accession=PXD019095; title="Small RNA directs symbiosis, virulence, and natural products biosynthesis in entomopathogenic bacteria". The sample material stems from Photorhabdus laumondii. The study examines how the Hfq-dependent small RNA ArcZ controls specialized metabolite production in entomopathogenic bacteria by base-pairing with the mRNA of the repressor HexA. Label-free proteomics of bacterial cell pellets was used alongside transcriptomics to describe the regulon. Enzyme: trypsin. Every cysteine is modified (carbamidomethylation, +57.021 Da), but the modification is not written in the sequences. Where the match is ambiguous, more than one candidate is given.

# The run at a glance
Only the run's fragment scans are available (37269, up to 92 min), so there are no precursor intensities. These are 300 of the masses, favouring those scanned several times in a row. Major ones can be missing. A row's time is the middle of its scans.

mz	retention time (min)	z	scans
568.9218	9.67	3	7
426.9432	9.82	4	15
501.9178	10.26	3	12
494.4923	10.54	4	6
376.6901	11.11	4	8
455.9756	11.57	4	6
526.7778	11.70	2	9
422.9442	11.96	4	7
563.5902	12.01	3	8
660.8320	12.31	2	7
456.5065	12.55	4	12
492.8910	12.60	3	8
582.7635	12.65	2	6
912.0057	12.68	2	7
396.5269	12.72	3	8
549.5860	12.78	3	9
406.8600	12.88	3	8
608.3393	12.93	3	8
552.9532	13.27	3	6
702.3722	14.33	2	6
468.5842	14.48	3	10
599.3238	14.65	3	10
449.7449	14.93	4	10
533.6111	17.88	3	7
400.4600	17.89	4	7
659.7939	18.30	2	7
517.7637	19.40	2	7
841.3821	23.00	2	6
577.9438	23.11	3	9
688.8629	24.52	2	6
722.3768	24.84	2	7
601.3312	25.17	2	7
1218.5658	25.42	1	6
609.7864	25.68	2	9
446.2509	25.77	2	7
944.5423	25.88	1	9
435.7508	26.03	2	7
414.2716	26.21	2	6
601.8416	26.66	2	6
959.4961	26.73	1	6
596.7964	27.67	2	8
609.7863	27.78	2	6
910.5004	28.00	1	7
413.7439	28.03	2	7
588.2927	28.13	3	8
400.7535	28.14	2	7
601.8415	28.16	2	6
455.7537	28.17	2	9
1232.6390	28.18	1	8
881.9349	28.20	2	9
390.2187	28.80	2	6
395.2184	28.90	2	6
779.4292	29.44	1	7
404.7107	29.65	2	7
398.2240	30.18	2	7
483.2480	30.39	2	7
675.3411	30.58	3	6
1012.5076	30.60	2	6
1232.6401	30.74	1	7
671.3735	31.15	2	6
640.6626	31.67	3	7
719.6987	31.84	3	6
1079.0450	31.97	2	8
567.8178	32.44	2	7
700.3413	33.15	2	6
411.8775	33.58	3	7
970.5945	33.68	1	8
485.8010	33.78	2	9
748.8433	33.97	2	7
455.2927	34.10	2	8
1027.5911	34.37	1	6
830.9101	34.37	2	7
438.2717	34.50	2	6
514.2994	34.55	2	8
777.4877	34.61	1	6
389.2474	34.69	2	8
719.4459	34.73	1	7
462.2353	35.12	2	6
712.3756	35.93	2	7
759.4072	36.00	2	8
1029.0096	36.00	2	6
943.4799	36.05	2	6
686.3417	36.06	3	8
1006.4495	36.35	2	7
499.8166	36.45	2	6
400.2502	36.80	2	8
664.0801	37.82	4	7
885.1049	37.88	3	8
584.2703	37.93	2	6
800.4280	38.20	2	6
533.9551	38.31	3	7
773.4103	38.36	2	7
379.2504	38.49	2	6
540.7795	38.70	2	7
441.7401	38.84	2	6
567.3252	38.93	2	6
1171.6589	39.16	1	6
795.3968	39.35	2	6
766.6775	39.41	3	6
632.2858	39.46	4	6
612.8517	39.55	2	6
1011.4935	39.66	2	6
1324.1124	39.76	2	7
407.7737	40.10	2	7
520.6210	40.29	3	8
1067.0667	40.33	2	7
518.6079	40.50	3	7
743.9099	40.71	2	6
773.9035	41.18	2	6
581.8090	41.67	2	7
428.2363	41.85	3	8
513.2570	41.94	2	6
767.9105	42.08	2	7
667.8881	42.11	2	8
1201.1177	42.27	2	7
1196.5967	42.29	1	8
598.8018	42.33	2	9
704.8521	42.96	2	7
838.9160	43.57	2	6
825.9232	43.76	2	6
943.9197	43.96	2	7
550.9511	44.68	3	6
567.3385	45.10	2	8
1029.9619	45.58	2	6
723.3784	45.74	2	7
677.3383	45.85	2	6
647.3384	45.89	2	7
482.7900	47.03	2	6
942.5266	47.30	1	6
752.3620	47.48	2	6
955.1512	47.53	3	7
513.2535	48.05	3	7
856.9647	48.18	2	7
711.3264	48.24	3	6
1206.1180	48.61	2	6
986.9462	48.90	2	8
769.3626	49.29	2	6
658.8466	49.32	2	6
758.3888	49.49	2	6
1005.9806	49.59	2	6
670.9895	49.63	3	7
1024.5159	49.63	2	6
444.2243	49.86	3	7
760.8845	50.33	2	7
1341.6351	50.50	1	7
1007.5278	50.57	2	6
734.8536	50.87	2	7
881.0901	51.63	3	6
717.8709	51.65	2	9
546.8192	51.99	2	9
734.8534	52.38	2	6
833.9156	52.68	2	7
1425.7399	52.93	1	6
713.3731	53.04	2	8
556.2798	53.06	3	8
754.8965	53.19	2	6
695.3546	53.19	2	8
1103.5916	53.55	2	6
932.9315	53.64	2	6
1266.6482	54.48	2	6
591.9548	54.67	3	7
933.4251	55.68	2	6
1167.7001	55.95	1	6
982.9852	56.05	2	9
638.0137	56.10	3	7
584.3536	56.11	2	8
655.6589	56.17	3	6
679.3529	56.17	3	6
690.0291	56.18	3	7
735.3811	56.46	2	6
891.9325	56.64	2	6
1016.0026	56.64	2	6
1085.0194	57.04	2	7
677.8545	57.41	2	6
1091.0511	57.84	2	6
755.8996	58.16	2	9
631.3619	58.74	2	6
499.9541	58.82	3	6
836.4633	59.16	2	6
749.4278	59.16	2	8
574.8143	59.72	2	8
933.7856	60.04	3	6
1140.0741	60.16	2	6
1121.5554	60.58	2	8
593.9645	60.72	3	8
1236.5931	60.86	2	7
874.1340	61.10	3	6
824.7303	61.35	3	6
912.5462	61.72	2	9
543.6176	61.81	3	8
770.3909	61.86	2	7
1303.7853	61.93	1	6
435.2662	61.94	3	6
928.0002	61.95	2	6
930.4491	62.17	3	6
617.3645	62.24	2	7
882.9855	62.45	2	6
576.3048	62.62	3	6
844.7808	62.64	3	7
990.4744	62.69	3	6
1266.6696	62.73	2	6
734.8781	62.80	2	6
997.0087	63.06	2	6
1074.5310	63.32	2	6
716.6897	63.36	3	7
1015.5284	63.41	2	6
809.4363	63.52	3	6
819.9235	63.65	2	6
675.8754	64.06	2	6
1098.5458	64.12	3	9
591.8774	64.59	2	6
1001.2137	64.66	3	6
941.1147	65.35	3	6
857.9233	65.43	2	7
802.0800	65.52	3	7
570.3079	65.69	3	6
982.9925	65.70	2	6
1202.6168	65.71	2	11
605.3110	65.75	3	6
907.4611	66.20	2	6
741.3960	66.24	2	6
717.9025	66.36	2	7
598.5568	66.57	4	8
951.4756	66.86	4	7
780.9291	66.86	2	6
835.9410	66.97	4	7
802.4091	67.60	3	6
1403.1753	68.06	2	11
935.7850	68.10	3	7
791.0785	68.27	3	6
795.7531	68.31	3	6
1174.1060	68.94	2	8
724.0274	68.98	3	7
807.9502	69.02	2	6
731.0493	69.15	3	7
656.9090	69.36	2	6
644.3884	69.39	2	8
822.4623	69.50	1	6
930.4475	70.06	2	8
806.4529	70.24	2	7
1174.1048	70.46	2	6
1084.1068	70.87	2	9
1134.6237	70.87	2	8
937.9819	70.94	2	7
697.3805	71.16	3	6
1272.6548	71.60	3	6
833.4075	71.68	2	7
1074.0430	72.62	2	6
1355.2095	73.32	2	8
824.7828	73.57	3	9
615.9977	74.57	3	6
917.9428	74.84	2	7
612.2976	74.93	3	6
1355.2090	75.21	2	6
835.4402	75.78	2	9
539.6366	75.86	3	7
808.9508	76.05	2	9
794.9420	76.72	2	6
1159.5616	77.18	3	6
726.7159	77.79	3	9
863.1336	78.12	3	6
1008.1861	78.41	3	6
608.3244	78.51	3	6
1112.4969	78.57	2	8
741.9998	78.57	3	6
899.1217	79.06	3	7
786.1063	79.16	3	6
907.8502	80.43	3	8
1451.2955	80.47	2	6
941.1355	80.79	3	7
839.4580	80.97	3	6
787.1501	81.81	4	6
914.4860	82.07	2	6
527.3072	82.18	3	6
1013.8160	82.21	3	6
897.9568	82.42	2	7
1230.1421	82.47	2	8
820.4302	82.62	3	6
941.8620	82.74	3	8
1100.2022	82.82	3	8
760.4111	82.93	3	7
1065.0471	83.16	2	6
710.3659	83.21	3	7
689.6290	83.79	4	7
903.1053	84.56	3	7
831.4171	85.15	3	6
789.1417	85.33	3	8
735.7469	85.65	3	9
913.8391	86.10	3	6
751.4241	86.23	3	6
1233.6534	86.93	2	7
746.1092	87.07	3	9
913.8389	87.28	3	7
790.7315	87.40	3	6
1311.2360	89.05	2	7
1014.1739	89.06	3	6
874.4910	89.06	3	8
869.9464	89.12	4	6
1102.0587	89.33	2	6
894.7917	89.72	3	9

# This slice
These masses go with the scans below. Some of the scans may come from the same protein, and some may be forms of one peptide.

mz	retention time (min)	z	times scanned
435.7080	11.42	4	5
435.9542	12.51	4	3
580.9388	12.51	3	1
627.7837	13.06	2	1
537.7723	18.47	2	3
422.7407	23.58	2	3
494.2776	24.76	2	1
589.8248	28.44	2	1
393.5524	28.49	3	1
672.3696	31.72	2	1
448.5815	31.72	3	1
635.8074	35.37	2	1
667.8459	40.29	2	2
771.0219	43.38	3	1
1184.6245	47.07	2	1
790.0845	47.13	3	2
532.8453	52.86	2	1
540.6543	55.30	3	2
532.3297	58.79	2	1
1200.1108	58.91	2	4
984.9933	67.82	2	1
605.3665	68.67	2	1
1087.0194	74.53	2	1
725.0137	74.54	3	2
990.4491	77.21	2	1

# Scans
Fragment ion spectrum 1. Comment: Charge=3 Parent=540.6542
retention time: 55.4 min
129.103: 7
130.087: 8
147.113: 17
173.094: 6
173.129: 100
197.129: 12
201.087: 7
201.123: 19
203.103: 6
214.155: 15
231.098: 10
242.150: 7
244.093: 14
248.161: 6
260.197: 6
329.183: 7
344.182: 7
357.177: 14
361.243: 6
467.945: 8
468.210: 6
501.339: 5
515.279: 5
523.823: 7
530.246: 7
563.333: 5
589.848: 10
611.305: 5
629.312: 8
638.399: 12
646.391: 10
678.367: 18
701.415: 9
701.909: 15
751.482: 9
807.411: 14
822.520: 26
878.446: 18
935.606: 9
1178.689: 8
Peak assignments: 147.113 -> y1; 260.197 -> y2; 501.339 -> y4; 638.399 -> y5; 751.482 -> y6; 822.520 -> y7; 935.606 -> y8; 1178.689 -> y10; 589.848 -> y10 2+; 646.391 -> y11 2+; 201.123 -> b2; 329.183 -> b3; 129.103 -> y1-H2O; 130.087 -> y1-NH3; 523.823 -> y9-NH3 2+; 701.415 -> y12-H2O 2+; 701.909 -> y12-NH3 2+; 173.129 -> a2; 214.155 -> internal LQ-CO; 242.150 -> internal LQ; 244.093 -> internal DQ; 357.177 -> internal QID
Likeliest peptide: SLQIDQIALHQLIK
Reliability: 99%
Next best: none
From: Nucleoid-associated protein plu2870 (plu2870, P60054)
Apparently also in the isolation window: TELVDAIAESTELTK [z=3] - 231.098 -> b2; 248.161 -> y2; 344.182 -> b3; 361.243 -> y3; 629.312 -> b6; 678.367 -> y6; 807.411 -> y7; 878.446 -> y8

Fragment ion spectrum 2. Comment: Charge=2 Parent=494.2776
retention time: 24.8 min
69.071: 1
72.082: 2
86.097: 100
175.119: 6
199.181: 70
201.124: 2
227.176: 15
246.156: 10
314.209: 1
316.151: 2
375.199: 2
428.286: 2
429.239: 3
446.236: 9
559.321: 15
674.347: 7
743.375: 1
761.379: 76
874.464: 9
Peak assignments: 175.119 -> y1; 246.156 -> y2; 375.199 -> y3; 446.236 -> y4; 559.321 -> y5; 674.347 -> y6; 761.379 -> y7; 874.464 -> y8; 227.176 -> b2; 314.209 -> b3; 429.239 -> b4; 743.375 -> y7-H2O; 199.181 -> a2; 201.124 -> internal IS; 316.151 -> internal ISD; 86.097 -> imm(L/I)
Likeliest peptide: IISDIAEAR
Reliability: 99%
Next best: none
From: Transcription elongation factor GreA (greA, A0A6L9JKE7)

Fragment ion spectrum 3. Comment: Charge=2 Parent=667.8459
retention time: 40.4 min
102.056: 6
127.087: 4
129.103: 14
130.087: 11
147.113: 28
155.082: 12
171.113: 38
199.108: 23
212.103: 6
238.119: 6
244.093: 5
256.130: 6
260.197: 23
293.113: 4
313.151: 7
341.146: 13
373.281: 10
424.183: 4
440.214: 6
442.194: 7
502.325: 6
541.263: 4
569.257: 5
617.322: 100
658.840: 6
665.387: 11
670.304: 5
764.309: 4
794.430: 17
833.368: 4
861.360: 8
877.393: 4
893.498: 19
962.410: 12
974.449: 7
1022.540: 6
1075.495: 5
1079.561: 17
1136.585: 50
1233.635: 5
Peak assignments: 147.113 -> y1; 260.197 -> y2; 373.281 -> y3; 502.325 -> y4; 665.387 -> y5; 794.430 -> y6; 893.498 -> y7; 1022.540 -> y8; 1079.561 -> y9; 1136.585 -> y10; 1233.635 -> y11; 617.322 -> y11 2+; 199.108 -> b2; 256.130 -> b3; 313.151 -> b4; 442.194 -> b5; 541.263 -> b6; 670.304 -> b7; 833.368 -> b8; 962.410 -> b9; 1075.495 -> b10; 129.103 -> y1-H2O; 130.087 -> y1-NH3; 238.119 -> b3-H2O; 424.183 -> b5-H2O; 171.113 -> a2; 658.840 -> precursor-H2O 2+; 127.087 -> internal PG-CO; 155.082 -> internal PG; 212.103 -> internal PGG; 244.093 -> internal GGE; 293.113 -> internal EY; 341.146 -> internal PGGE; 440.214 -> internal PGGEV; 569.257 -> internal PGGEVE; 102.056 -> imm(E)
Likeliest peptide: TPGGEVEYEILK
Reliability: 99%
Next best: none
From: Transcription elongation factor GreA (greA, A0A6L9JKE7)

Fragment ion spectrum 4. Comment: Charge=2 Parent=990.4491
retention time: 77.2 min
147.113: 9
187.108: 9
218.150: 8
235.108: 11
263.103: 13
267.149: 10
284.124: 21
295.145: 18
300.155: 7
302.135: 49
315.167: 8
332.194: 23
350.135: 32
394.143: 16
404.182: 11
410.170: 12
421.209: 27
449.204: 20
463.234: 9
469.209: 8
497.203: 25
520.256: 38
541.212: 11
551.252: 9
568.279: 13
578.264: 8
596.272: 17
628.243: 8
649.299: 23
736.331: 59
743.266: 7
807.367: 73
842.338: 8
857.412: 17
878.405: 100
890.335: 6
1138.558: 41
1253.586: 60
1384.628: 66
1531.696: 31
Peak assignments: 147.113 -> y1; 218.150 -> y2; 332.194 -> y3; 463.234 -> y4; 520.256 -> y5; 649.299 -> y6; 736.331 -> y7; 807.367 -> y8; 878.405 -> y9; 1138.558 -> y11; 1253.586 -> y12; 1384.628 -> y13; 1531.696 -> y14; 187.108 -> b2; 302.135 -> b3; 449.204 -> b4; 596.272 -> b5; 842.338 -> b7; 315.167 -> y3-NH3; 284.124 -> b3-H2O; 578.264 -> b5-H2O; 421.209 -> a4; 568.279 -> a5; 235.108 -> internal DF-CO; 263.103 -> internal DF; 267.149 -> internal FF-CO; 295.145 -> internal FF; 350.135 -> internal SDF; 394.143 -> internal FMD; 410.170 -> internal DFF; 497.203 -> internal SDFF; 541.212 -> internal DFFM
Likeliest peptide: VSDFFMDFLAASEGMNAK
Reliability: 99%
Next best: none
From: Nucleoid-associated protein plu2870 (plu2870, P60054)

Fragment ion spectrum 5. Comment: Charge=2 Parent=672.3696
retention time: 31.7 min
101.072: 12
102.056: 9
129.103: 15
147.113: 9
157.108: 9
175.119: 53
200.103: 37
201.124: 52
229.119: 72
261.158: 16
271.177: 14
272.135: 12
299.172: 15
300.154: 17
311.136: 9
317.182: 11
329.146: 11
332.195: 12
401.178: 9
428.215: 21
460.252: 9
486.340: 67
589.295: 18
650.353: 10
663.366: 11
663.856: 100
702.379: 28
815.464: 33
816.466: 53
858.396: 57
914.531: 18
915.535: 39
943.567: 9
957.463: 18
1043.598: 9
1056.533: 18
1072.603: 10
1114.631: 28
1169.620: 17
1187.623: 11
Peak assignments: 175.119 -> y1; 486.340 -> y4; 943.567 -> y8; 1072.603 -> y9; 1187.623 -> y10; 272.135 -> b2; 401.178 -> b3; 858.396 -> b7; 957.463 -> b8; 1056.533 -> b9; 1169.620 -> b10; 157.108 -> y1-H2O; 271.177 -> y2-NH3; 663.366 -> precursor-H2O 2+; 663.856 -> precursor-NH3 2+; 101.072 -> imm(Q); 102.056 -> imm(E)
Likeliest peptide: RDEQTLDVVLR
Reliability: 99%
Next best: none
From: Nucleoid-associated protein plu2870 (plu2870, P60054)
Apparently also in the isolation window: VEAQVIIEQANK [z=2] - 147.113 -> y1; 229.119 -> b2; 261.158 -> y2; 300.154 -> b3; 332.195 -> y3; 428.215 -> b4; 460.252 -> y4; 589.295 -> y5; 702.379 -> y6; 815.464 -> y7; 914.531 -> y8

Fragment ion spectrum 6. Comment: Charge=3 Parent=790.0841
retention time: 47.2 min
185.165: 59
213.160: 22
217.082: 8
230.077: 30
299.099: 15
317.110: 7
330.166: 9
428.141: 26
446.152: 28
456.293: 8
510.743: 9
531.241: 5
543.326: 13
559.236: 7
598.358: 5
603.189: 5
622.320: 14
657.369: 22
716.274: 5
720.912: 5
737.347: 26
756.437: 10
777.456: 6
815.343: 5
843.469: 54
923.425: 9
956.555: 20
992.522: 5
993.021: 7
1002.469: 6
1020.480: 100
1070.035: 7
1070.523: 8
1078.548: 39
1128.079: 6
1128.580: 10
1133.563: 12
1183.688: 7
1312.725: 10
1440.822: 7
Peak assignments: 456.293 -> y4; 543.326 -> y5; 657.369 -> y6; 756.437 -> y7; 843.469 -> y8; 956.555 -> y9; 1183.688 -> y11; 1312.725 -> y12; 1440.822 -> y13; 720.912 -> y13 2+; 777.456 -> y14 2+; 992.522 -> y18 2+; 1078.548 -> y20 2+; 1128.079 -> y21 2+; 213.160 -> b2; 815.343 -> b8; 1070.035 -> y20-NH3 2+; 185.165 -> a2; 993.021 -> y18 2+ isotope; 1070.523 -> y20-NH3 2+ isotope; 1128.580 -> y21 2+ isotope
Likeliest peptide: IVGDDEADIKENLISVNSPIAR
Reliability: 99%
Next best: none
From: Transcription elongation factor GreA (greA, A0A6L9JKE7)

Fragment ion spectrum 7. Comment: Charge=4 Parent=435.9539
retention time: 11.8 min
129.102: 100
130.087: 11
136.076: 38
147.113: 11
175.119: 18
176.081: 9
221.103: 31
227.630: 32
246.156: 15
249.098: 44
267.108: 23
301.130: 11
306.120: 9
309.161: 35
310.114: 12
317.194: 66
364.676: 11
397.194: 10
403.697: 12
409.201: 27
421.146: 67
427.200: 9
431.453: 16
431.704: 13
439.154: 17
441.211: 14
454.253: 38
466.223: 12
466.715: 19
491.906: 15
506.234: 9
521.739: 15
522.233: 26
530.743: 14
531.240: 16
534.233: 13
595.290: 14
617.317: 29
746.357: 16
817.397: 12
Peak assignments: 175.119 -> y1; 246.156 -> y2; 317.194 -> y3; 454.253 -> y4; 227.630 -> y4 2+; 617.317 -> y5; 309.161 -> y5 2+; 746.357 -> y6; 817.397 -> y7; 409.201 -> y7 2+; 466.715 -> y8 2+; 531.240 -> y9 2+; 595.290 -> y10 2+; 397.194 -> y10 3+; 403.697 -> y14 4+; 267.108 -> b2; 439.154 -> b4; 364.676 -> y6-H2O 2+; 522.233 -> y9-H2O 2+; 249.098 -> b2-H2O; 306.120 -> b3-H2O; 421.146 -> b4-H2O; 534.233 -> b5-H2O; 431.453 -> precursor-H2O 4+; 301.130 -> internal YH; 310.114 -> internal HGD; 136.076 -> imm(Y); 431.704 -> precursor-H2O 4+ isotope
Likeliest peptide: EHGDLKEN(+0.98)AEYHAAR
Reliability: 95%
Next best: none
From: Transcription elongation factor GreA (greA, A0A6L9JKE7)

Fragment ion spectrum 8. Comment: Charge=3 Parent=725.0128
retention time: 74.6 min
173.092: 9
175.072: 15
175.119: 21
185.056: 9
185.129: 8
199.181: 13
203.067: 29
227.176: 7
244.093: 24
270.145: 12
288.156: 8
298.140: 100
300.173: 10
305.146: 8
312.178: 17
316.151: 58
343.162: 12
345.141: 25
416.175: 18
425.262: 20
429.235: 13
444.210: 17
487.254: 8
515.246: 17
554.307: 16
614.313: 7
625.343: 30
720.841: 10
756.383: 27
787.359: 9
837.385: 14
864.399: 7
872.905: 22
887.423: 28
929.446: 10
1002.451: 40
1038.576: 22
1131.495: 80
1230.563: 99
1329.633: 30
Peak assignments: 175.119 -> y1; 312.178 -> y2; 425.262 -> y3; 554.307 -> y4; 625.343 -> y5; 756.383 -> y6; 887.423 -> y7; 1002.451 -> y8; 1131.495 -> y9; 1230.563 -> y10; 1329.633 -> y11; 837.385 -> y14 2+; 872.905 -> y15 2+; 929.446 -> y16 2+; 203.067 -> b2; 316.151 -> b3; 429.235 -> b4; 720.841 -> y12-NH3 2+; 864.399 -> y15-NH3 2+; 185.056 -> b2-H2O; 298.140 -> b3-H2O; 175.072 -> a2; 288.156 -> a3; 173.092 -> internal AT; 185.129 -> internal LA; 199.181 -> internal LL-CO; 227.176 -> internal LL; 244.093 -> internal DQ; 343.162 -> internal DQV; 345.141 -> internal TDQ; 416.175 -> internal ATDQ; 444.210 -> internal TDQV
Likeliest peptide: DSLLATDQVVEDMMAELHR
Reliability: 99%
Next best: none
From: Nucleoid-associated protein plu2870 (plu2870, P60054)

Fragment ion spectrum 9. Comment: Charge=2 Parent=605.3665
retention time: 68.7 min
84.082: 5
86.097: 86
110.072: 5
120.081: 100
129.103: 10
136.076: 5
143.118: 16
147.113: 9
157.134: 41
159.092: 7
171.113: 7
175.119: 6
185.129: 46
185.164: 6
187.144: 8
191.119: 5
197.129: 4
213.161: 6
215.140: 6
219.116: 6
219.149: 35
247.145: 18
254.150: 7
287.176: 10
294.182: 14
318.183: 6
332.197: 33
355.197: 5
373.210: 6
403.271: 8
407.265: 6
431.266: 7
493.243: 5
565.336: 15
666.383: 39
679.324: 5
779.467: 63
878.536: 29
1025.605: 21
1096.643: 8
Peak assignments: 147.113 -> y1; 294.182 -> y2; 407.265 -> y3; 565.336 -> y5; 666.383 -> y6; 779.467 -> y7; 878.536 -> y8; 1025.605 -> y9; 1096.643 -> y10; 185.129 -> b2; 332.197 -> b3; 431.266 -> b4; 129.103 -> y1-H2O; 157.134 -> a2; 403.271 -> a4; 185.164 -> internal VI-CO; 187.144 -> internal IT-CO; 191.119 -> internal AF-CO; 197.129 -> internal IT-H2O; 213.161 -> internal VI; 215.140 -> internal IT; 219.116 -> internal AF; 219.149 -> internal FV-CO; 247.145 -> internal FV; 318.183 -> internal AFV; 373.210 -> internal ITGT; 84.082 -> imm(K-NH3); 86.097 -> imm(L/I); 120.081 -> imm(F)
Likeliest peptide: LAFVITGTLFK
Reliability: 99%
Next best: none
From: site-specific DNA-methyltransferase (adenine-specific) (GPY51_07700, A0A6L9JLX1)

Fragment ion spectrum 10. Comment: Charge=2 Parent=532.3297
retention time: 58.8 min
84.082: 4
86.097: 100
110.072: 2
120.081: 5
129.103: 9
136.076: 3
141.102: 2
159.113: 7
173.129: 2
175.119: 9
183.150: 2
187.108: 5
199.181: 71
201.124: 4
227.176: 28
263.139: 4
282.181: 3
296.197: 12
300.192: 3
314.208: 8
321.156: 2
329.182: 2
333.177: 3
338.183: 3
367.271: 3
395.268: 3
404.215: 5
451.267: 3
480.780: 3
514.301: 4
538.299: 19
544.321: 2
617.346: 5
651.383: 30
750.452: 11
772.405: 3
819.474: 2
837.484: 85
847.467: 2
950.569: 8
Peak assignments: 175.119 -> y1; 338.183 -> y2; 451.267 -> y3; 538.299 -> y4; 651.383 -> y5; 750.452 -> y6; 837.484 -> y7; 950.569 -> y8; 227.176 -> b2; 314.208 -> b3; 321.156 -> y2-NH3; 819.474 -> y7-H2O; 296.197 -> b3-H2O; 395.268 -> b4-H2O; 199.181 -> a2; 159.113 -> internal SV-CO; 173.129 -> internal LS-CO; 187.108 -> internal SV; 201.124 -> internal LS; 282.181 -> internal LSV-H2O; 300.192 -> internal LSV; 86.097 -> imm(L/I); 136.076 -> imm(Y)
Likeliest peptide: LLSVLSLYR
Reliability: 99%
Next best: none
From: site-specific DNA-methyltransferase (adenine-specific) (GPY51_07700, A0A6L9JLX1)

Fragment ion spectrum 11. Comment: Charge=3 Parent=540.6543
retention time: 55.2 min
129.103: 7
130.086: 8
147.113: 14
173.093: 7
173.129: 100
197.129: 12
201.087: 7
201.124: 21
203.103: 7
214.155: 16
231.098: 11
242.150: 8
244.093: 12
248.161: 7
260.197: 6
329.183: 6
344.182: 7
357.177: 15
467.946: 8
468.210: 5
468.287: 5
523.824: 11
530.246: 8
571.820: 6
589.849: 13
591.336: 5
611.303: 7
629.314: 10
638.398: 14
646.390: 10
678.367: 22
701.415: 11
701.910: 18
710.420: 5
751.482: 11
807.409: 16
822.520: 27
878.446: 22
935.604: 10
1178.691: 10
Same precursor as scan 1 and at about the same time. The peaks in common include scan 1's y2, y5, y6, y7, y8, y10, y10 2+ and y11 2+.
Peak assignments: 147.113 -> y1; 260.197 -> y2; 638.398 -> y5; 751.482 -> y6; 822.520 -> y7; 935.604 -> y8; 1178.691 -> y10; 589.849 -> y10 2+; 646.390 -> y11 2+; 710.420 -> y12 2+; 201.124 -> b2; 329.183 -> b3; 129.103 -> y1-H2O; 130.086 -> y1-NH3; 523.824 -> y9-NH3 2+; 701.415 -> y12-H2O 2+; 701.910 -> y12-NH3 2+; 173.129 -> a2; 214.155 -> internal LQ-CO; 242.150 -> internal LQ; 244.093 -> internal DQ; 357.177 -> internal QID
Likeliest peptide: SLQIDQIALHQLIK
Reliability: 99%
Next best: none
From: Nucleoid-associated protein plu2870 (plu2870, P60054)
Apparently also in the isolation window: TELVDAIAESTELTK [z=3] - 231.098 -> b2; 248.161 -> y2; 344.182 -> b3; 591.336 -> y5; 629.314 -> b6; 678.367 -> y6; 807.409 -> y7; 878.446 -> y8

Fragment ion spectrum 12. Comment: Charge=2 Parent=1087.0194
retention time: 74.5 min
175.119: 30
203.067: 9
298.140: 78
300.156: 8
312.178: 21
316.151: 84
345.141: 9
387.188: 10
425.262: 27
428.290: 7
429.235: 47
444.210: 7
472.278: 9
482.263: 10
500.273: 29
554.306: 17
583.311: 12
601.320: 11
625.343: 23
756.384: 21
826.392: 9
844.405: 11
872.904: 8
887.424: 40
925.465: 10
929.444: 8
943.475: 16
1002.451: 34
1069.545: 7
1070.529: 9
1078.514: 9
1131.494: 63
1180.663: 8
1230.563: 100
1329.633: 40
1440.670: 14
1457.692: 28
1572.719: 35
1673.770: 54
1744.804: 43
The same neutral mass as scan 8, at another charge and at about the same time. Shared peaks include that scan's y6, y7, y8, y9, y10, y11, y15 2+ and y16 2+.
Peak assignments: 175.119 -> y1; 312.178 -> y2; 425.262 -> y3; 554.306 -> y4; 625.343 -> y5; 756.384 -> y6; 887.424 -> y7; 1002.451 -> y8; 1131.494 -> y9; 1230.563 -> y10; 1329.633 -> y11; 1457.692 -> y12; 1572.719 -> y13; 1673.770 -> y14; 1744.804 -> y15; 872.904 -> y15 2+; 929.444 -> y16 2+; 203.067 -> b2; 316.151 -> b3; 429.235 -> b4; 500.273 -> b5; 601.320 -> b6; 844.405 -> b8; 943.475 -> b9; 1440.670 -> y12-NH3; 298.140 -> b3-H2O; 482.263 -> b5-H2O; 583.311 -> b6-H2O; 826.392 -> b8-H2O; 925.465 -> b9-H2O; 472.278 -> a5; 1078.514 -> precursor-NH3 2+; 345.141 -> internal TDQ; 444.210 -> internal TDQV
Likeliest peptide: DSLLATDQVVEDMMAELHR
Reliability: 99%
Next best: none
From: Nucleoid-associated protein plu2870 (plu2870, P60054)

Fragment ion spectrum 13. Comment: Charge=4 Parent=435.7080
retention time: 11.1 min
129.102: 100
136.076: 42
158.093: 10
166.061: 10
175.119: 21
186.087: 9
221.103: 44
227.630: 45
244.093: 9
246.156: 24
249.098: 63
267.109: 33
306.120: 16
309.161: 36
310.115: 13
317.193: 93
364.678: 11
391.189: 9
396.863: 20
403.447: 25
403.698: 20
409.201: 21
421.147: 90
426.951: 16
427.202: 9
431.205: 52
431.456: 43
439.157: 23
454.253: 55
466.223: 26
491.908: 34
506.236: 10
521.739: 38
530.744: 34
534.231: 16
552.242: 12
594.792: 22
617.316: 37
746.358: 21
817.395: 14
Against scan 7, this peptide measures about 0.98 Da lighter. The peaks in common include that scan's y3, y4, y4 2+, y5, y5 2+, y6, y7 and y7 2+. Moved by the same mass, divided by the ion's charge: scan 7's y8 2+ to 466.223, y9 2+ to 530.744, y10 2+ to 594.792, y10 3+ to 396.863, y14 4+ to 403.447.
Peak assignments: 175.119 -> y1; 246.156 -> y2; 317.193 -> y3; 454.253 -> y4; 227.630 -> y4 2+; 617.316 -> y5; 309.161 -> y5 2+; 746.358 -> y6; 817.395 -> y7; 409.201 -> y7 2+; 466.223 -> y8 2+; 530.744 -> y9 2+; 594.792 -> y10 2+; 396.863 -> y10 3+; 491.908 -> y13 3+; 403.447 -> y14 4+; 267.109 -> b2; 439.157 -> b4; 552.242 -> b5; 158.093 -> y1-NH3; 364.678 -> y6-H2O 2+; 521.739 -> y9-H2O 2+; 249.098 -> b2-H2O; 306.120 -> b3-H2O; 421.147 -> b4-H2O; 534.231 -> b5-H2O; 431.205 -> precursor-H2O 4+; 431.456 -> precursor-NH3 4+; 186.087 -> internal NA; 244.093 -> internal EN; 310.115 -> internal HGD; 136.076 -> imm(Y); 403.698 -> y14 4+ isotope
Likeliest peptide: EHGDLKENAEYHAAR
Reliability: 99%
Next best: none
From: Transcription elongation factor GreA (greA, A0A6L9JKE7)

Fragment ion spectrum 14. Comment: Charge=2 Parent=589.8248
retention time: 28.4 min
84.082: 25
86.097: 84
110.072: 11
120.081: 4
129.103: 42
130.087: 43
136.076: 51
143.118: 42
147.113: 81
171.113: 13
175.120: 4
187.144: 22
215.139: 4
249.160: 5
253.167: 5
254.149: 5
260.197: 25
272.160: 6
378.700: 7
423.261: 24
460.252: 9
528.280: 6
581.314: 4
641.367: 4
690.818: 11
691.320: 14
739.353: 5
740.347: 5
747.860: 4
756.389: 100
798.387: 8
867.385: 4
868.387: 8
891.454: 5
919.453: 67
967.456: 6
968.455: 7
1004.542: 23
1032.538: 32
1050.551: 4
Peak assignments: 147.113 -> y1; 260.197 -> y2; 423.261 -> y3; 528.280 -> b4; 641.367 -> b5; 756.389 -> b6; 378.700 -> b6 2+; 919.453 -> b7; 1032.538 -> b8; 129.103 -> y1-H2O; 130.087 -> y1-NH3; 891.454 -> y7-H2O; 253.167 -> b2-NH3; 1004.542 -> a8; 581.314 -> precursor-NH3 2+; 84.082 -> imm(K-NH3); 86.097 -> imm(L/I); 136.076 -> imm(Y)
Likeliest peptide: LREELDYLK
Reliability: 99%
Next best: none
From: Transcription elongation factor GreA (greA, A0A6L9JKE7)

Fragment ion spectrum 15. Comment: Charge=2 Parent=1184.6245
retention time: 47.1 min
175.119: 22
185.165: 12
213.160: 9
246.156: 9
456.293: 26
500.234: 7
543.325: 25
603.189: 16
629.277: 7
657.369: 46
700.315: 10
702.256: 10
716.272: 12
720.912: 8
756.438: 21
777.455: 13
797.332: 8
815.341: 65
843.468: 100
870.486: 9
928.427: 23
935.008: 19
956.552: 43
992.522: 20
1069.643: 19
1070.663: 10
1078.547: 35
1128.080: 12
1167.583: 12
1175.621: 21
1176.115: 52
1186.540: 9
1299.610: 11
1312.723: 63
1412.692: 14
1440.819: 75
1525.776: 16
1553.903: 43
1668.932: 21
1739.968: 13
Same neutral mass as scan 6, in a different charge state and at about the same time. The peaks in common include that scan's y9, y12, y13, y13 2+, y14 2+, y18 2+, y20 2+ and y21 2+.
Peak assignments: 175.119 -> y1; 246.156 -> y2; 456.293 -> y4; 543.325 -> y5; 657.369 -> y6; 756.438 -> y7; 843.468 -> y8; 956.552 -> y9; 1069.643 -> y10; 1312.723 -> y12; 1440.819 -> y13; 720.912 -> y13 2+; 1553.903 -> y14; 777.455 -> y14 2+; 1668.932 -> y15; 1739.968 -> y16; 870.486 -> y16 2+; 935.008 -> y17 2+; 992.522 -> y18 2+; 1078.547 -> y20 2+; 1128.080 -> y21 2+; 213.160 -> b2; 500.234 -> b5; 629.277 -> b6; 700.315 -> b7; 815.341 -> b8; 928.427 -> b9; 1299.610 -> b12; 1412.692 -> b13; 1525.776 -> b14; 797.332 -> b8-H2O; 185.165 -> a2; 1175.621 -> precursor-H2O 2+; 1176.115 -> precursor-NH3 2+; 1070.663 -> y10 isotope
Likeliest peptide: IVGDDEADIKENLISVNSPIAR
Reliability: 99%
Next best: none
From: Transcription elongation factor GreA (greA, A0A6L9JKE7)

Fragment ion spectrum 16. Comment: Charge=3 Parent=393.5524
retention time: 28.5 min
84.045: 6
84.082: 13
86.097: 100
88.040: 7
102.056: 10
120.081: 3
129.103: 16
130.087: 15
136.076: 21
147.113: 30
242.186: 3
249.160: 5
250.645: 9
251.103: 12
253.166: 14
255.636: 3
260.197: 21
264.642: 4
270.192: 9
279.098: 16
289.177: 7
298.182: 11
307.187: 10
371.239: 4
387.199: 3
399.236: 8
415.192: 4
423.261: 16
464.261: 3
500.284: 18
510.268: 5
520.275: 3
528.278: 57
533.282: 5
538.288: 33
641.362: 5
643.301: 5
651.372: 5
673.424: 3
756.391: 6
The same neutral mass as scan 14, in a different charge state and at about the same time. Shared peaks include that scan's b4, b5, b6, y1, y2 and y3.
Peak assignments: 147.113 -> y1; 260.197 -> y2; 423.261 -> y3; 538.288 -> y4; 651.372 -> y5; 533.282 -> y8 2+; 270.192 -> b2; 399.236 -> b3; 528.278 -> b4; 264.642 -> b4 2+; 641.362 -> b5; 756.391 -> b6; 129.103 -> y1-H2O; 130.087 -> y1-NH3; 242.186 -> y2-H2O; 520.275 -> y4-H2O; 253.166 -> b2-NH3; 510.268 -> b4-H2O; 255.636 -> b4-H2O 2+; 371.239 -> a3; 500.284 -> a4; 251.103 -> internal DY-CO; 279.098 -> internal DY; 415.192 -> internal REE; 84.045 -> imm(E-H2O); 84.082 -> imm(K-NH3); 86.097 -> imm(L/I); 88.040 -> imm(D); 102.056 -> imm(E); 136.076 -> imm(Y)
Likeliest peptide: LREELDYLK
Reliability: 99%
Next best: none
From: Transcription elongation factor GreA (greA, A0A6L9JKE7)

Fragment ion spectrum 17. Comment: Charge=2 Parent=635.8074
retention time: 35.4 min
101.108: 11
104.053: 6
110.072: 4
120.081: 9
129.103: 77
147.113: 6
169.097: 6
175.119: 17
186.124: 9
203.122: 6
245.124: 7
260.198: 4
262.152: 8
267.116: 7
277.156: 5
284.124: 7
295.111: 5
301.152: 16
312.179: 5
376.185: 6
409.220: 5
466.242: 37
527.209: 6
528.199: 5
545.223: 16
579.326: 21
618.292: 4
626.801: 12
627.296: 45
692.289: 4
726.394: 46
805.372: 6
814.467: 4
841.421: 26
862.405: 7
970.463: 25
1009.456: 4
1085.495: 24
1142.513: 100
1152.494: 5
Peak assignments: 175.119 -> y1; 262.152 -> y2; 409.220 -> y3; 466.242 -> y4; 579.326 -> y5; 726.394 -> y6; 841.421 -> y7; 970.463 -> y8; 1085.495 -> y9; 1142.513 -> y10; 186.124 -> b2; 301.152 -> b3; 545.223 -> b5; 692.289 -> b6; 805.372 -> b7; 1009.456 -> b9; 245.124 -> y2-NH3; 169.097 -> b2-NH3; 284.124 -> b3-NH3; 527.209 -> b5-H2O; 528.199 -> b5-NH3; 101.108 -> a1; 626.801 -> precursor-H2O 2+; 627.296 -> precursor-NH3 2+; 376.185 -> internal DFL; 120.081 -> imm(F)
Likeliest peptide: KGDEDFLGFSR
Reliability: 99%
Next best: none
From: Nucleoid-associated protein plu2870 (plu2870, P60054)

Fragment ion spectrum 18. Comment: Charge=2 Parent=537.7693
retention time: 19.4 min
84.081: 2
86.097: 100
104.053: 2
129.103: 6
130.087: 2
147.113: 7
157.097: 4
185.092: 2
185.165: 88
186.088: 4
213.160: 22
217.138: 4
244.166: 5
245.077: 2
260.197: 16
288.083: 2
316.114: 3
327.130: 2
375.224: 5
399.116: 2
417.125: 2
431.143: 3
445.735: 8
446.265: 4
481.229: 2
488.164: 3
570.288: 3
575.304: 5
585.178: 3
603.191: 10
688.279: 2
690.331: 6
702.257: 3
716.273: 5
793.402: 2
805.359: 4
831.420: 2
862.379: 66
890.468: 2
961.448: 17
Against scan 6, the neutral mass is about 1293.71 Da lighter. Shared peaks include that scan's b2. Moved by the same mass, divided by the ion's charge: that scan's y13 to 147.113 (y1 here), y21 2+ to 481.229 (y9 2+ here).
Peak assignments: 147.113 -> y1; 260.197 -> y2; 375.224 -> y3; 446.265 -> y4; 575.304 -> y5; 690.331 -> y6; 805.359 -> y7; 862.379 -> y8; 961.448 -> y9; 481.229 -> y9 2+; 213.160 -> b2; 129.103 -> y1-H2O; 130.087 -> y1-NH3; 185.165 -> a2; 157.097 -> internal VG; 245.077 -> internal DE; 288.083 -> internal GDD; 316.114 -> internal DEA; 417.125 -> internal GDDE; 431.143 -> internal DDEA; 84.081 -> imm(K-NH3); 86.097 -> imm(L/I)
Likeliest peptide: IVGDDEADIK
Reliability: 99%
Next best: none
From: Transcription elongation factor GreA (greA, A0A6L9JKE7)

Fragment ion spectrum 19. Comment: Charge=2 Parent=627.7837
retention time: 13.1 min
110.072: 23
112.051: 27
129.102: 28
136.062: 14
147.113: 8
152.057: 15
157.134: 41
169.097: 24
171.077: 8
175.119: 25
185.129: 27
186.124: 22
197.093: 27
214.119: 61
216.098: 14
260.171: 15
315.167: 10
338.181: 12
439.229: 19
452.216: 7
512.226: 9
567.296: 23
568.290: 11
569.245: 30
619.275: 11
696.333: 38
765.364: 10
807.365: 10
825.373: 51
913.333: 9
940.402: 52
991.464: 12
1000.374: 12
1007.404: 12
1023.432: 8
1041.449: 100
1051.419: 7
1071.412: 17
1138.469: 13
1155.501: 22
Peak assignments: 175.119 -> y1; 338.181 -> y2; 439.229 -> y3; 567.296 -> y4; 696.333 -> y5; 825.373 -> y6; 940.402 -> y7; 1041.449 -> y8; 1155.501 -> y9; 214.119 -> b2; 315.167 -> b3; 807.365 -> y6-H2O; 1023.432 -> y8-H2O; 512.226 -> y8-H2O 2+; 1138.469 -> y9-NH3; 569.245 -> y9-H2O 2+; 197.093 -> b2-NH3; 186.124 -> a2; 619.275 -> precursor-NH3 2+; 216.098 -> internal NT; 568.290 -> y4 isotope
Likeliest peptide: VNTDEEQTYR
Reliability: 99%
Next best: none
From: Transcription elongation factor GreA (greA, A0A6L9JKE7)

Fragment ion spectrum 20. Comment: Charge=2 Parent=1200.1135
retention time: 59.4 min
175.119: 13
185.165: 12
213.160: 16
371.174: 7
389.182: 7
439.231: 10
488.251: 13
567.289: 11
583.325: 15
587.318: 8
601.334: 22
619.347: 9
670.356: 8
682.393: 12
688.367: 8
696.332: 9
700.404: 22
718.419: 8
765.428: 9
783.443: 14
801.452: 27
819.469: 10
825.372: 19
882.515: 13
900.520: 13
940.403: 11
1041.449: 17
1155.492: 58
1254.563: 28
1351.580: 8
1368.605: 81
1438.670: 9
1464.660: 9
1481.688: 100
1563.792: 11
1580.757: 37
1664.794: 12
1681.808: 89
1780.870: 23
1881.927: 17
Relative to scan 19, this peptide measures about 1144.66 Da heavier. Recurring here: scan 19's y1, y3, y4, y5, y6, y7, y8 and y9.
Peak assignments: 175.119 -> y1; 439.231 -> y3; 567.289 -> y4; 696.332 -> y5; 825.372 -> y6; 940.403 -> y7; 1041.449 -> y8; 1155.492 -> y9; 1254.563 -> y10; 1368.605 -> y11; 1481.688 -> y12; 1580.757 -> y13; 1681.808 -> y14; 1780.870 -> y15; 1881.927 -> y16; 213.160 -> b2; 619.347 -> b6; 718.419 -> b7; 819.469 -> b8; 1351.580 -> y11-NH3; 1464.660 -> y12-NH3; 1664.794 -> y14-NH3; 601.334 -> b6-H2O; 700.404 -> b7-H2O; 801.452 -> b8-H2O; 900.520 -> b9-H2O; 185.165 -> a2
Likeliest peptide: VIFGTTVTVLNVNTDEEQTYR
Reliability: 99%
Next best: none
From: Transcription elongation factor GreA (greA, A0A6L9JKE7)

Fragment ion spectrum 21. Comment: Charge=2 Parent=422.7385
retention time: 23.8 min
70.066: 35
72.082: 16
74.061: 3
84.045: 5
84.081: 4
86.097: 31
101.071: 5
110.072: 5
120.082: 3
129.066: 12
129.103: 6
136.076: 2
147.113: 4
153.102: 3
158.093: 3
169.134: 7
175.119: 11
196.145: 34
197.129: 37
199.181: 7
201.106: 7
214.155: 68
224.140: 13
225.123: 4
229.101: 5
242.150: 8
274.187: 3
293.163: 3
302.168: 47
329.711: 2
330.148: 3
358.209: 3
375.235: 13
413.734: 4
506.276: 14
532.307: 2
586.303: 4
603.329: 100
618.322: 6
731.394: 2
Peak assignments: 175.119 -> y1; 274.187 -> y2; 375.235 -> y3; 506.276 -> y4; 603.329 -> y5; 302.168 -> y5 2+; 242.150 -> b2; 158.093 -> y1-NH3; 358.209 -> y3-NH3; 586.303 -> y5-NH3; 293.163 -> y5-H2O 2+; 224.140 -> b2-H2O; 225.123 -> b2-NH3; 101.071 -> a1; 214.155 -> a2; 413.734 -> precursor-H2O 2+; 201.106 -> internal PM-CO; 229.101 -> internal PM; 330.148 -> internal PMT; 70.066 -> imm(P); 72.082 -> imm(V); 74.061 -> imm(T); 84.045 -> imm(Q-NH3); 86.097 -> imm(L/I)
Likeliest peptide: QIPMTVR
Reliability: 99%
Next best: none
From: Transcription elongation factor GreA (greA, A0A6L9JKE7)

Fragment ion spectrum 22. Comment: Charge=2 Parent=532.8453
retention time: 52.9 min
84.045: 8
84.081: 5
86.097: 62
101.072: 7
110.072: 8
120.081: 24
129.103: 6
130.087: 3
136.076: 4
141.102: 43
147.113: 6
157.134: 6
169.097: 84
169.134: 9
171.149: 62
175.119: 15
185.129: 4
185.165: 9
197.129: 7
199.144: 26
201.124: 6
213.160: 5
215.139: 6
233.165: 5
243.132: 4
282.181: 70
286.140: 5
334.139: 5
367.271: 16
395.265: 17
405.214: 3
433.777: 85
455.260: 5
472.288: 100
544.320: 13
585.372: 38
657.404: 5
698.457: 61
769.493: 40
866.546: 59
Peak assignments: 175.119 -> y1; 472.288 -> y4; 585.372 -> y5; 698.457 -> y6; 769.493 -> y7; 866.546 -> y8; 433.777 -> y8 2+; 199.144 -> b2; 455.260 -> y4-NH3; 171.149 -> a2; 141.102 -> internal PA-CO; 157.134 -> internal AL-CO; 169.097 -> internal PA; 169.134 -> internal VP-CO; 185.129 -> internal AL; 197.129 -> internal VP; 201.124 -> internal SL; 282.181 -> internal PAL; 395.265 -> internal PALL; 86.097 -> imm(L/I)
Likeliest peptide: VVPALLPSLR
Reliability: 99%
Next best: none
From: site-specific DNA-methyltransferase (adenine-specific) (GPY51_07700, A0A6L9JLX1)

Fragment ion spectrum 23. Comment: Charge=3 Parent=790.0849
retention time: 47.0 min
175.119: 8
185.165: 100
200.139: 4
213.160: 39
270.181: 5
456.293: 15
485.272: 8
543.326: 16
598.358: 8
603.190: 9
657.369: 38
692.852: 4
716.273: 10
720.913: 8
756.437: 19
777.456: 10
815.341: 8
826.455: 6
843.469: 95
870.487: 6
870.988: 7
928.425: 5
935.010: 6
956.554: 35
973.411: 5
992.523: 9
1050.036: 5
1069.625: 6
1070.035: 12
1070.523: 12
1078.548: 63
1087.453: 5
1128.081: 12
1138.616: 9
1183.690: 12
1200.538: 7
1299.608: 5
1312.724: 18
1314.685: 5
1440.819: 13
The same neutral mass as scan 15, at another charge and at about the same time. The peaks in common include that scan's y13, y13 2+, y14 2+, y16 2+, y17 2+, y18 2+, y20 2+ and y21 2+.
Peak assignments: 175.119 -> y1; 456.293 -> y4; 543.326 -> y5; 657.369 -> y6; 756.437 -> y7; 843.469 -> y8; 956.554 -> y9; 1183.690 -> y11; 1312.724 -> y12; 1440.819 -> y13; 720.913 -> y13 2+; 777.456 -> y14 2+; 870.487 -> y16 2+; 935.010 -> y17 2+; 992.523 -> y18 2+; 1050.036 -> y19 2+; 1078.548 -> y20 2+; 1128.081 -> y21 2+; 213.160 -> b2; 270.181 -> b3; 815.341 -> b8; 928.425 -> b9; 1299.608 -> b12; 1070.035 -> y20-NH3 2+; 185.165 -> a2; 485.272 -> internal IKEN; 870.988 -> y16 2+ isotope; 1070.523 -> y20-NH3 2+ isotope
Likeliest peptide: IVGDDEADIKENLISVNSPIAR
Reliability: 99%
Next best: none
From: Transcription elongation factor GreA (greA, A0A6L9JKE7)

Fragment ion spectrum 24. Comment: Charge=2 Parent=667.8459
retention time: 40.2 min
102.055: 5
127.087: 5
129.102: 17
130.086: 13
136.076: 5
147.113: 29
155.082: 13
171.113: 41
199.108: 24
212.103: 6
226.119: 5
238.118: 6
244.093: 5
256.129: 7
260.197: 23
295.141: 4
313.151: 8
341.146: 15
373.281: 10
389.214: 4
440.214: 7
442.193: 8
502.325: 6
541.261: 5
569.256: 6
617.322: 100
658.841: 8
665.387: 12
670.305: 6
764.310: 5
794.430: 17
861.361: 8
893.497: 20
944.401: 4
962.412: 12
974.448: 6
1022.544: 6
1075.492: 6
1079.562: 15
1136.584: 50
The same precursor as scan 3 and at about the same time. Shared peaks include that scan's y4, y5, y6, y7, y8, y9, y10 and y11 2+.
Peak assignments: 147.113 -> y1; 260.197 -> y2; 373.281 -> y3; 502.325 -> y4; 665.387 -> y5; 794.430 -> y6; 893.497 -> y7; 1022.544 -> y8; 1079.562 -> y9; 1136.584 -> y10; 617.322 -> y11 2+; 199.108 -> b2; 256.129 -> b3; 313.151 -> b4; 442.193 -> b5; 541.261 -> b6; 670.305 -> b7; 962.412 -> b9; 1075.492 -> b10; 129.102 -> y1-H2O; 130.086 -> y1-NH3; 238.118 -> b3-H2O; 295.141 -> b4-H2O; 944.401 -> b9-H2O; 171.113 -> a2; 658.841 -> precursor-H2O 2+; 127.087 -> internal PG-CO; 155.082 -> internal PG; 212.103 -> internal PGG; 244.093 -> internal GGE; 341.146 -> internal PGGE; 440.214 -> internal PGGEV; 569.256 -> internal PGGEVE; 102.055 -> imm(E); 136.076 -> imm(Y)
Likeliest peptide: TPGGEVEYEILK
Reliability: 99%
Next best: none
From: Transcription elongation factor GreA (greA, A0A6L9JKE7)

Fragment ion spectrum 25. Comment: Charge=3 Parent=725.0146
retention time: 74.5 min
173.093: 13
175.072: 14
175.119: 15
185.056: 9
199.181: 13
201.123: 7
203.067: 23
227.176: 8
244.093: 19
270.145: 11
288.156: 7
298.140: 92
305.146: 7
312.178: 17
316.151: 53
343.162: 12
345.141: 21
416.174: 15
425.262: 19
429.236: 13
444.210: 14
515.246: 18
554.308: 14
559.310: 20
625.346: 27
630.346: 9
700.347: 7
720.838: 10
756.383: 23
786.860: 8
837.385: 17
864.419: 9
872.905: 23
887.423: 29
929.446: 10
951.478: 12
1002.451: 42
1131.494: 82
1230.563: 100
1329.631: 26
Same neutral mass as scan 12, in a different charge state and at about the same time. The peaks in common include that scan's y6, y7, y8, y9, y10, y11, y15 2+ and y16 2+.
Peak assignments: 175.119 -> y1; 312.178 -> y2; 425.262 -> y3; 554.308 -> y4; 625.346 -> y5; 756.383 -> y6; 887.423 -> y7; 1002.451 -> y8; 1131.494 -> y9; 1230.563 -> y10; 1329.631 -> y11; 786.860 -> y13 2+; 837.385 -> y14 2+; 872.905 -> y15 2+; 929.446 -> y16 2+; 203.067 -> b2; 316.151 -> b3; 429.236 -> b4; 720.838 -> y12-NH3 2+; 185.056 -> b2-H2O; 298.140 -> b3-H2O; 175.072 -> a2; 288.156 -> a3; 173.093 -> internal AT; 199.181 -> internal LL-CO; 201.123 -> internal SL; 227.176 -> internal LL; 244.093 -> internal DQ; 343.162 -> internal DQV; 345.141 -> internal TDQ; 416.174 -> internal ATDQ; 444.210 -> internal TDQV
Likeliest peptide: DSLLATDQVVEDMMAELHR
Reliability: 99%
Next best: none
From: Nucleoid-associated protein plu2870 (plu2870, P60054)

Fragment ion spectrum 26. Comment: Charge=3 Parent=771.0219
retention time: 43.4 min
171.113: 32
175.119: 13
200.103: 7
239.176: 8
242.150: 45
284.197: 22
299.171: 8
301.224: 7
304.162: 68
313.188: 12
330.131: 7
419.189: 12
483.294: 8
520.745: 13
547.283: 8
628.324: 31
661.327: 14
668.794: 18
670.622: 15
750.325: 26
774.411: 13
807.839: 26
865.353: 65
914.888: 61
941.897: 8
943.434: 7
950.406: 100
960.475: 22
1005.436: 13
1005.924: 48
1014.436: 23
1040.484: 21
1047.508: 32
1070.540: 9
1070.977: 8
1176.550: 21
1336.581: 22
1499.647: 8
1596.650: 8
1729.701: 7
Peak assignments: 175.119 -> y1; 304.162 -> y2; 419.189 -> y3; 547.283 -> y4; 661.327 -> y5; 774.411 -> y6; 960.475 -> y8; 1047.508 -> y9; 1176.550 -> y10; 1336.581 -> y11; 668.794 -> y11 2+; 1499.647 -> y12; 750.325 -> y12 2+; 807.839 -> y13 2+; 1729.701 -> y14; 865.353 -> y14 2+; 914.888 -> y15 2+; 950.406 -> y16 2+; 1014.436 -> y17 2+; 1070.977 -> y18 2+; 171.113 -> b2; 284.197 -> b3; 483.294 -> b5; 1596.650 -> y13-H2O; 941.897 -> y16-NH3 2+; 1005.436 -> y17-H2O 2+; 1005.924 -> y17-NH3 2+; 200.103 -> internal QA; 242.150 -> internal LQ; 299.171 -> internal QAV; 313.188 -> internal LQA; 330.131 -> internal VDD
Likeliest peptide: GLLQAVDDYCESGELNKDER
Reliability: 99%
Next best: none
From: Nucleoid-associated protein plu2870 (plu2870, P60054)

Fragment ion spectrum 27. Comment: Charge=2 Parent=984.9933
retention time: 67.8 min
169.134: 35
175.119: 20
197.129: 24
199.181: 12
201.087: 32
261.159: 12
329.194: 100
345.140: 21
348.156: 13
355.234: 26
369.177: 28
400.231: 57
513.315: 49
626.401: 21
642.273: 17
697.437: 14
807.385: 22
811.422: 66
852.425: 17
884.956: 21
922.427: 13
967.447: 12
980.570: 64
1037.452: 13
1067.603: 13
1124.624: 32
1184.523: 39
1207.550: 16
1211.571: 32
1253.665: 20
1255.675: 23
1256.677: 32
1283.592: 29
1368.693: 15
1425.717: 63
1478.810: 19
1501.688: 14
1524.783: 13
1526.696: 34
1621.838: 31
Peak assignments: 175.119 -> y1; 329.194 -> y3; 400.231 -> y4; 513.315 -> y5; 626.401 -> y6; 697.437 -> y7; 980.570 -> y9; 1067.603 -> y10; 1124.624 -> y11; 1253.665 -> y12; 1368.693 -> y13; 1425.717 -> y14; 1524.783 -> y15; 1621.838 -> y16; 811.422 -> y16 2+; 884.956 -> y17 2+; 201.087 -> b2; 348.156 -> b3; 169.134 -> internal PV-CO; 197.129 -> internal PV; 369.177 -> internal PVGD
Likeliest peptide: EAFPVGDEGSPWAILAPGR
Reliability: 99%
Next best: none
From: site-specific DNA-methyltransferase (adenine-specific) (GPY51_07700, A0A6L9JLX1)

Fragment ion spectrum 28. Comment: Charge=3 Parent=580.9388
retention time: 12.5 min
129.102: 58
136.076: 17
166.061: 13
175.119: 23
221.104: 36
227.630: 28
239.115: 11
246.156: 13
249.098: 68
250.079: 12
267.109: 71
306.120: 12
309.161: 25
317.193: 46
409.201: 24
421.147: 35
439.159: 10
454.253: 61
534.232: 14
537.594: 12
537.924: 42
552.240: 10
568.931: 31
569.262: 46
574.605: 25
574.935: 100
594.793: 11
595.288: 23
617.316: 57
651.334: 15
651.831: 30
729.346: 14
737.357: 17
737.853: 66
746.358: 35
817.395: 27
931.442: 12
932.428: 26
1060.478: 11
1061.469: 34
The same neutral mass as scan 7, in a different charge state. Recurring here: that scan's y4, y4 2+, y5, y5 2+, y6, y7, y7 2+ and y10 2+.
Peak assignments: 175.119 -> y1; 246.156 -> y2; 317.193 -> y3; 454.253 -> y4; 227.630 -> y4 2+; 617.316 -> y5; 309.161 -> y5 2+; 746.358 -> y6; 817.395 -> y7; 409.201 -> y7 2+; 932.428 -> y8; 1061.469 -> y9; 595.288 -> y10 2+; 651.831 -> y11 2+; 737.853 -> y13 2+; 537.924 -> y14 3+; 267.109 -> b2; 439.159 -> b4; 552.240 -> b5; 249.098 -> b2-H2O; 306.120 -> b3-H2O; 421.147 -> b4-H2O; 534.232 -> b5-H2O; 239.115 -> a2; 574.935 -> precursor-H2O 3+; 136.076 -> imm(Y)
Likeliest peptide: EHGDLKEN(+0.98)AEYHAAR
Reliability: 95%
Next best: none
From: Transcription elongation factor GreA (greA, A0A6L9JKE7)

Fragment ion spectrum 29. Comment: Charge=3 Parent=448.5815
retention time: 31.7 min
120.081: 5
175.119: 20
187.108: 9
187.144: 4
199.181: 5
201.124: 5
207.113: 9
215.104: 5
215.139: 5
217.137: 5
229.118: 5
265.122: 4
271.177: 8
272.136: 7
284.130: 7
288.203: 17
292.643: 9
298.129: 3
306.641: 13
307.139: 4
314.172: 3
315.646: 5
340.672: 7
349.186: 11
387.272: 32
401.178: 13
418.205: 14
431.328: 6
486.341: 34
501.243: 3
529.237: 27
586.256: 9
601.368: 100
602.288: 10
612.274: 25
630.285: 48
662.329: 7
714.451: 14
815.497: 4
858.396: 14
Same neutral mass as scan 5, at another charge and at about the same time. The peaks in common include scan 5's b2, b3, b7, y1 and y4.
Peak assignments: 175.119 -> y1; 288.203 -> y2; 387.272 -> y3; 486.341 -> y4; 601.368 -> y5; 714.451 -> y6; 815.497 -> y7; 272.136 -> b2; 401.178 -> b3; 529.237 -> b4; 265.122 -> b4 2+; 630.285 -> b5; 315.646 -> b5 2+; 858.396 -> b7; 271.177 -> y2-NH3; 612.274 -> b5-H2O; 306.641 -> b5-H2O 2+; 501.243 -> a4; 602.288 -> a5; 187.108 -> internal DV-CO; 187.144 -> internal TL-CO; 201.124 -> internal LD-CO; 215.104 -> internal DV; 215.139 -> internal TL; 229.118 -> internal LD; 314.172 -> internal DVV; 307.139 -> b5-H2O 2+ isotope
Likeliest peptide: RDEQTLDVVLR
Reliability: 99%
Next best: none
From: Nucleoid-associated protein plu2870 (plu2870, P60054)

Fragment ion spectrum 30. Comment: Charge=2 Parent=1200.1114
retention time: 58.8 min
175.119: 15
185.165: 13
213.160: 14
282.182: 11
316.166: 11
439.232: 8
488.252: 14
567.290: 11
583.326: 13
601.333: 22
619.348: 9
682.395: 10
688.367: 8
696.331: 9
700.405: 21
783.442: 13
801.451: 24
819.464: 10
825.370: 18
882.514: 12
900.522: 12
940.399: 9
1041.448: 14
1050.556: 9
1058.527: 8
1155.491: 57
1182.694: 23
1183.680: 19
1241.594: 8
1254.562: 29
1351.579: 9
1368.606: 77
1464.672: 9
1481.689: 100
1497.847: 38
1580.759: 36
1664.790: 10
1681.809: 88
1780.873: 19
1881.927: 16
The same precursor as scan 20. Recurring here: that scan's y9, y10, y11, y12, y13, y14, y15 and y16.
Peak assignments: 175.119 -> y1; 439.232 -> y3; 567.290 -> y4; 696.331 -> y5; 825.370 -> y6; 940.399 -> y7; 1041.448 -> y8; 1155.491 -> y9; 1254.562 -> y10; 1368.606 -> y11; 1481.689 -> y12; 1580.759 -> y13; 1681.809 -> y14; 1780.873 -> y15; 1881.927 -> y16; 213.160 -> b2; 619.348 -> b6; 819.464 -> b8; 1351.579 -> y11-NH3; 1464.672 -> y12-NH3; 1664.790 -> y14-NH3; 601.333 -> b6-H2O; 700.405 -> b7-H2O; 801.451 -> b8-H2O; 900.522 -> b9-H2O; 185.165 -> a2
Likeliest peptide: VIFGTTVTVLNVNTDEEQTYR
Reliability: 99%
Next best: none
From: Transcription elongation factor GreA (greA, A0A6L9JKE7)

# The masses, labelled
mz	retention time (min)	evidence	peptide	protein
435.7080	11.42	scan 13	EHGDLKENAEYHAAR	greA
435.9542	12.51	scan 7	EHGDLKEN(+0.98)AEYHAAR	greA
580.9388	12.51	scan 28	EHGDLKEN(+0.98)AEYHAAR	greA
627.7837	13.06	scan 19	VNTDEEQTYR	greA
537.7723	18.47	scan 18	IVGDDEADIK	greA
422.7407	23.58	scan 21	QIPMTVR	greA
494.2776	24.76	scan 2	IISDIAEAR	greA
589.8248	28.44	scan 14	LREELDYLK	greA
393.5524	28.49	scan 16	LREELDYLK	greA
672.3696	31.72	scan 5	RDEQTLDVVLR	plu2870
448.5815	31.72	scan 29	RDEQTLDVVLR	plu2870
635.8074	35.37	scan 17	KGDEDFLGFSR	plu2870
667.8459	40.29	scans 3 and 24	TPGGEVEYEILK	greA
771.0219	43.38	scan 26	GLLQAVDDYCESGELNKDER	plu2870
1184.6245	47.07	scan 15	IVGDDEADIKENLISVNSPIAR	greA
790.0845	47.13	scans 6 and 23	IVGDDEADIKENLISVNSPIAR	greA
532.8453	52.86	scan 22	VVPALLPSLR	site-specific DNA-methyltransferase (adenine-specific) (A0A6L9JLX1)
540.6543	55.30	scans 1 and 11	SLQIDQIALHQLIK	plu2870
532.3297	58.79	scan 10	LLSVLSLYR	site-specific DNA-methyltransferase (adenine-specific) (A0A6L9JLX1)
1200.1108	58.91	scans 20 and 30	VIFGTTVTVLNVNTDEEQTYR	greA
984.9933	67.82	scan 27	EAFPVGDEGSPWAILAPGR	site-specific DNA-methyltransferase (adenine-specific) (A0A6L9JLX1)
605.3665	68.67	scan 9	LAFVITGTLFK	site-specific DNA-methyltransferase (adenine-specific) (A0A6L9JLX1)
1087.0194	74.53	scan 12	DSLLATDQVVEDMMAELHR	plu2870
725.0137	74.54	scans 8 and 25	DSLLATDQVVEDMMAELHR	plu2870
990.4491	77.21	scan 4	VSDFFMDFLAASEGMNAK	plu2870

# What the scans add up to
- Scans 1, 4, 5, 8, 11, 12, 17, 25, 26 and 29: 6 peptides of Nucleoid-associated protein plu2870 (plu2870, P60054). These scans cover residues 2-45, 72-82, 178-195 and 200-219 of its 334 residues.
- Scans 2, 3, 6, 7, 13, 14, 15, 16, 18, 19, 20, 21, 23, 24, 28 and 30: 9 peptides of Transcription elongation factor GreA (greA, A0A6L9JKE7). These scans cover residues 3-9, 14-22, 29-52, 86-128 and 143-154 of its 158 residues.
- Scans 9, 10, 22 and 27: 4 peptides of site-specific DNA-methyltransferase (adenine-specific) (GPY51_07700, A0A6L9JLX1). These scans cover residues 312-321, 323-331, 650-660 and 753-771 of its 1068 residues.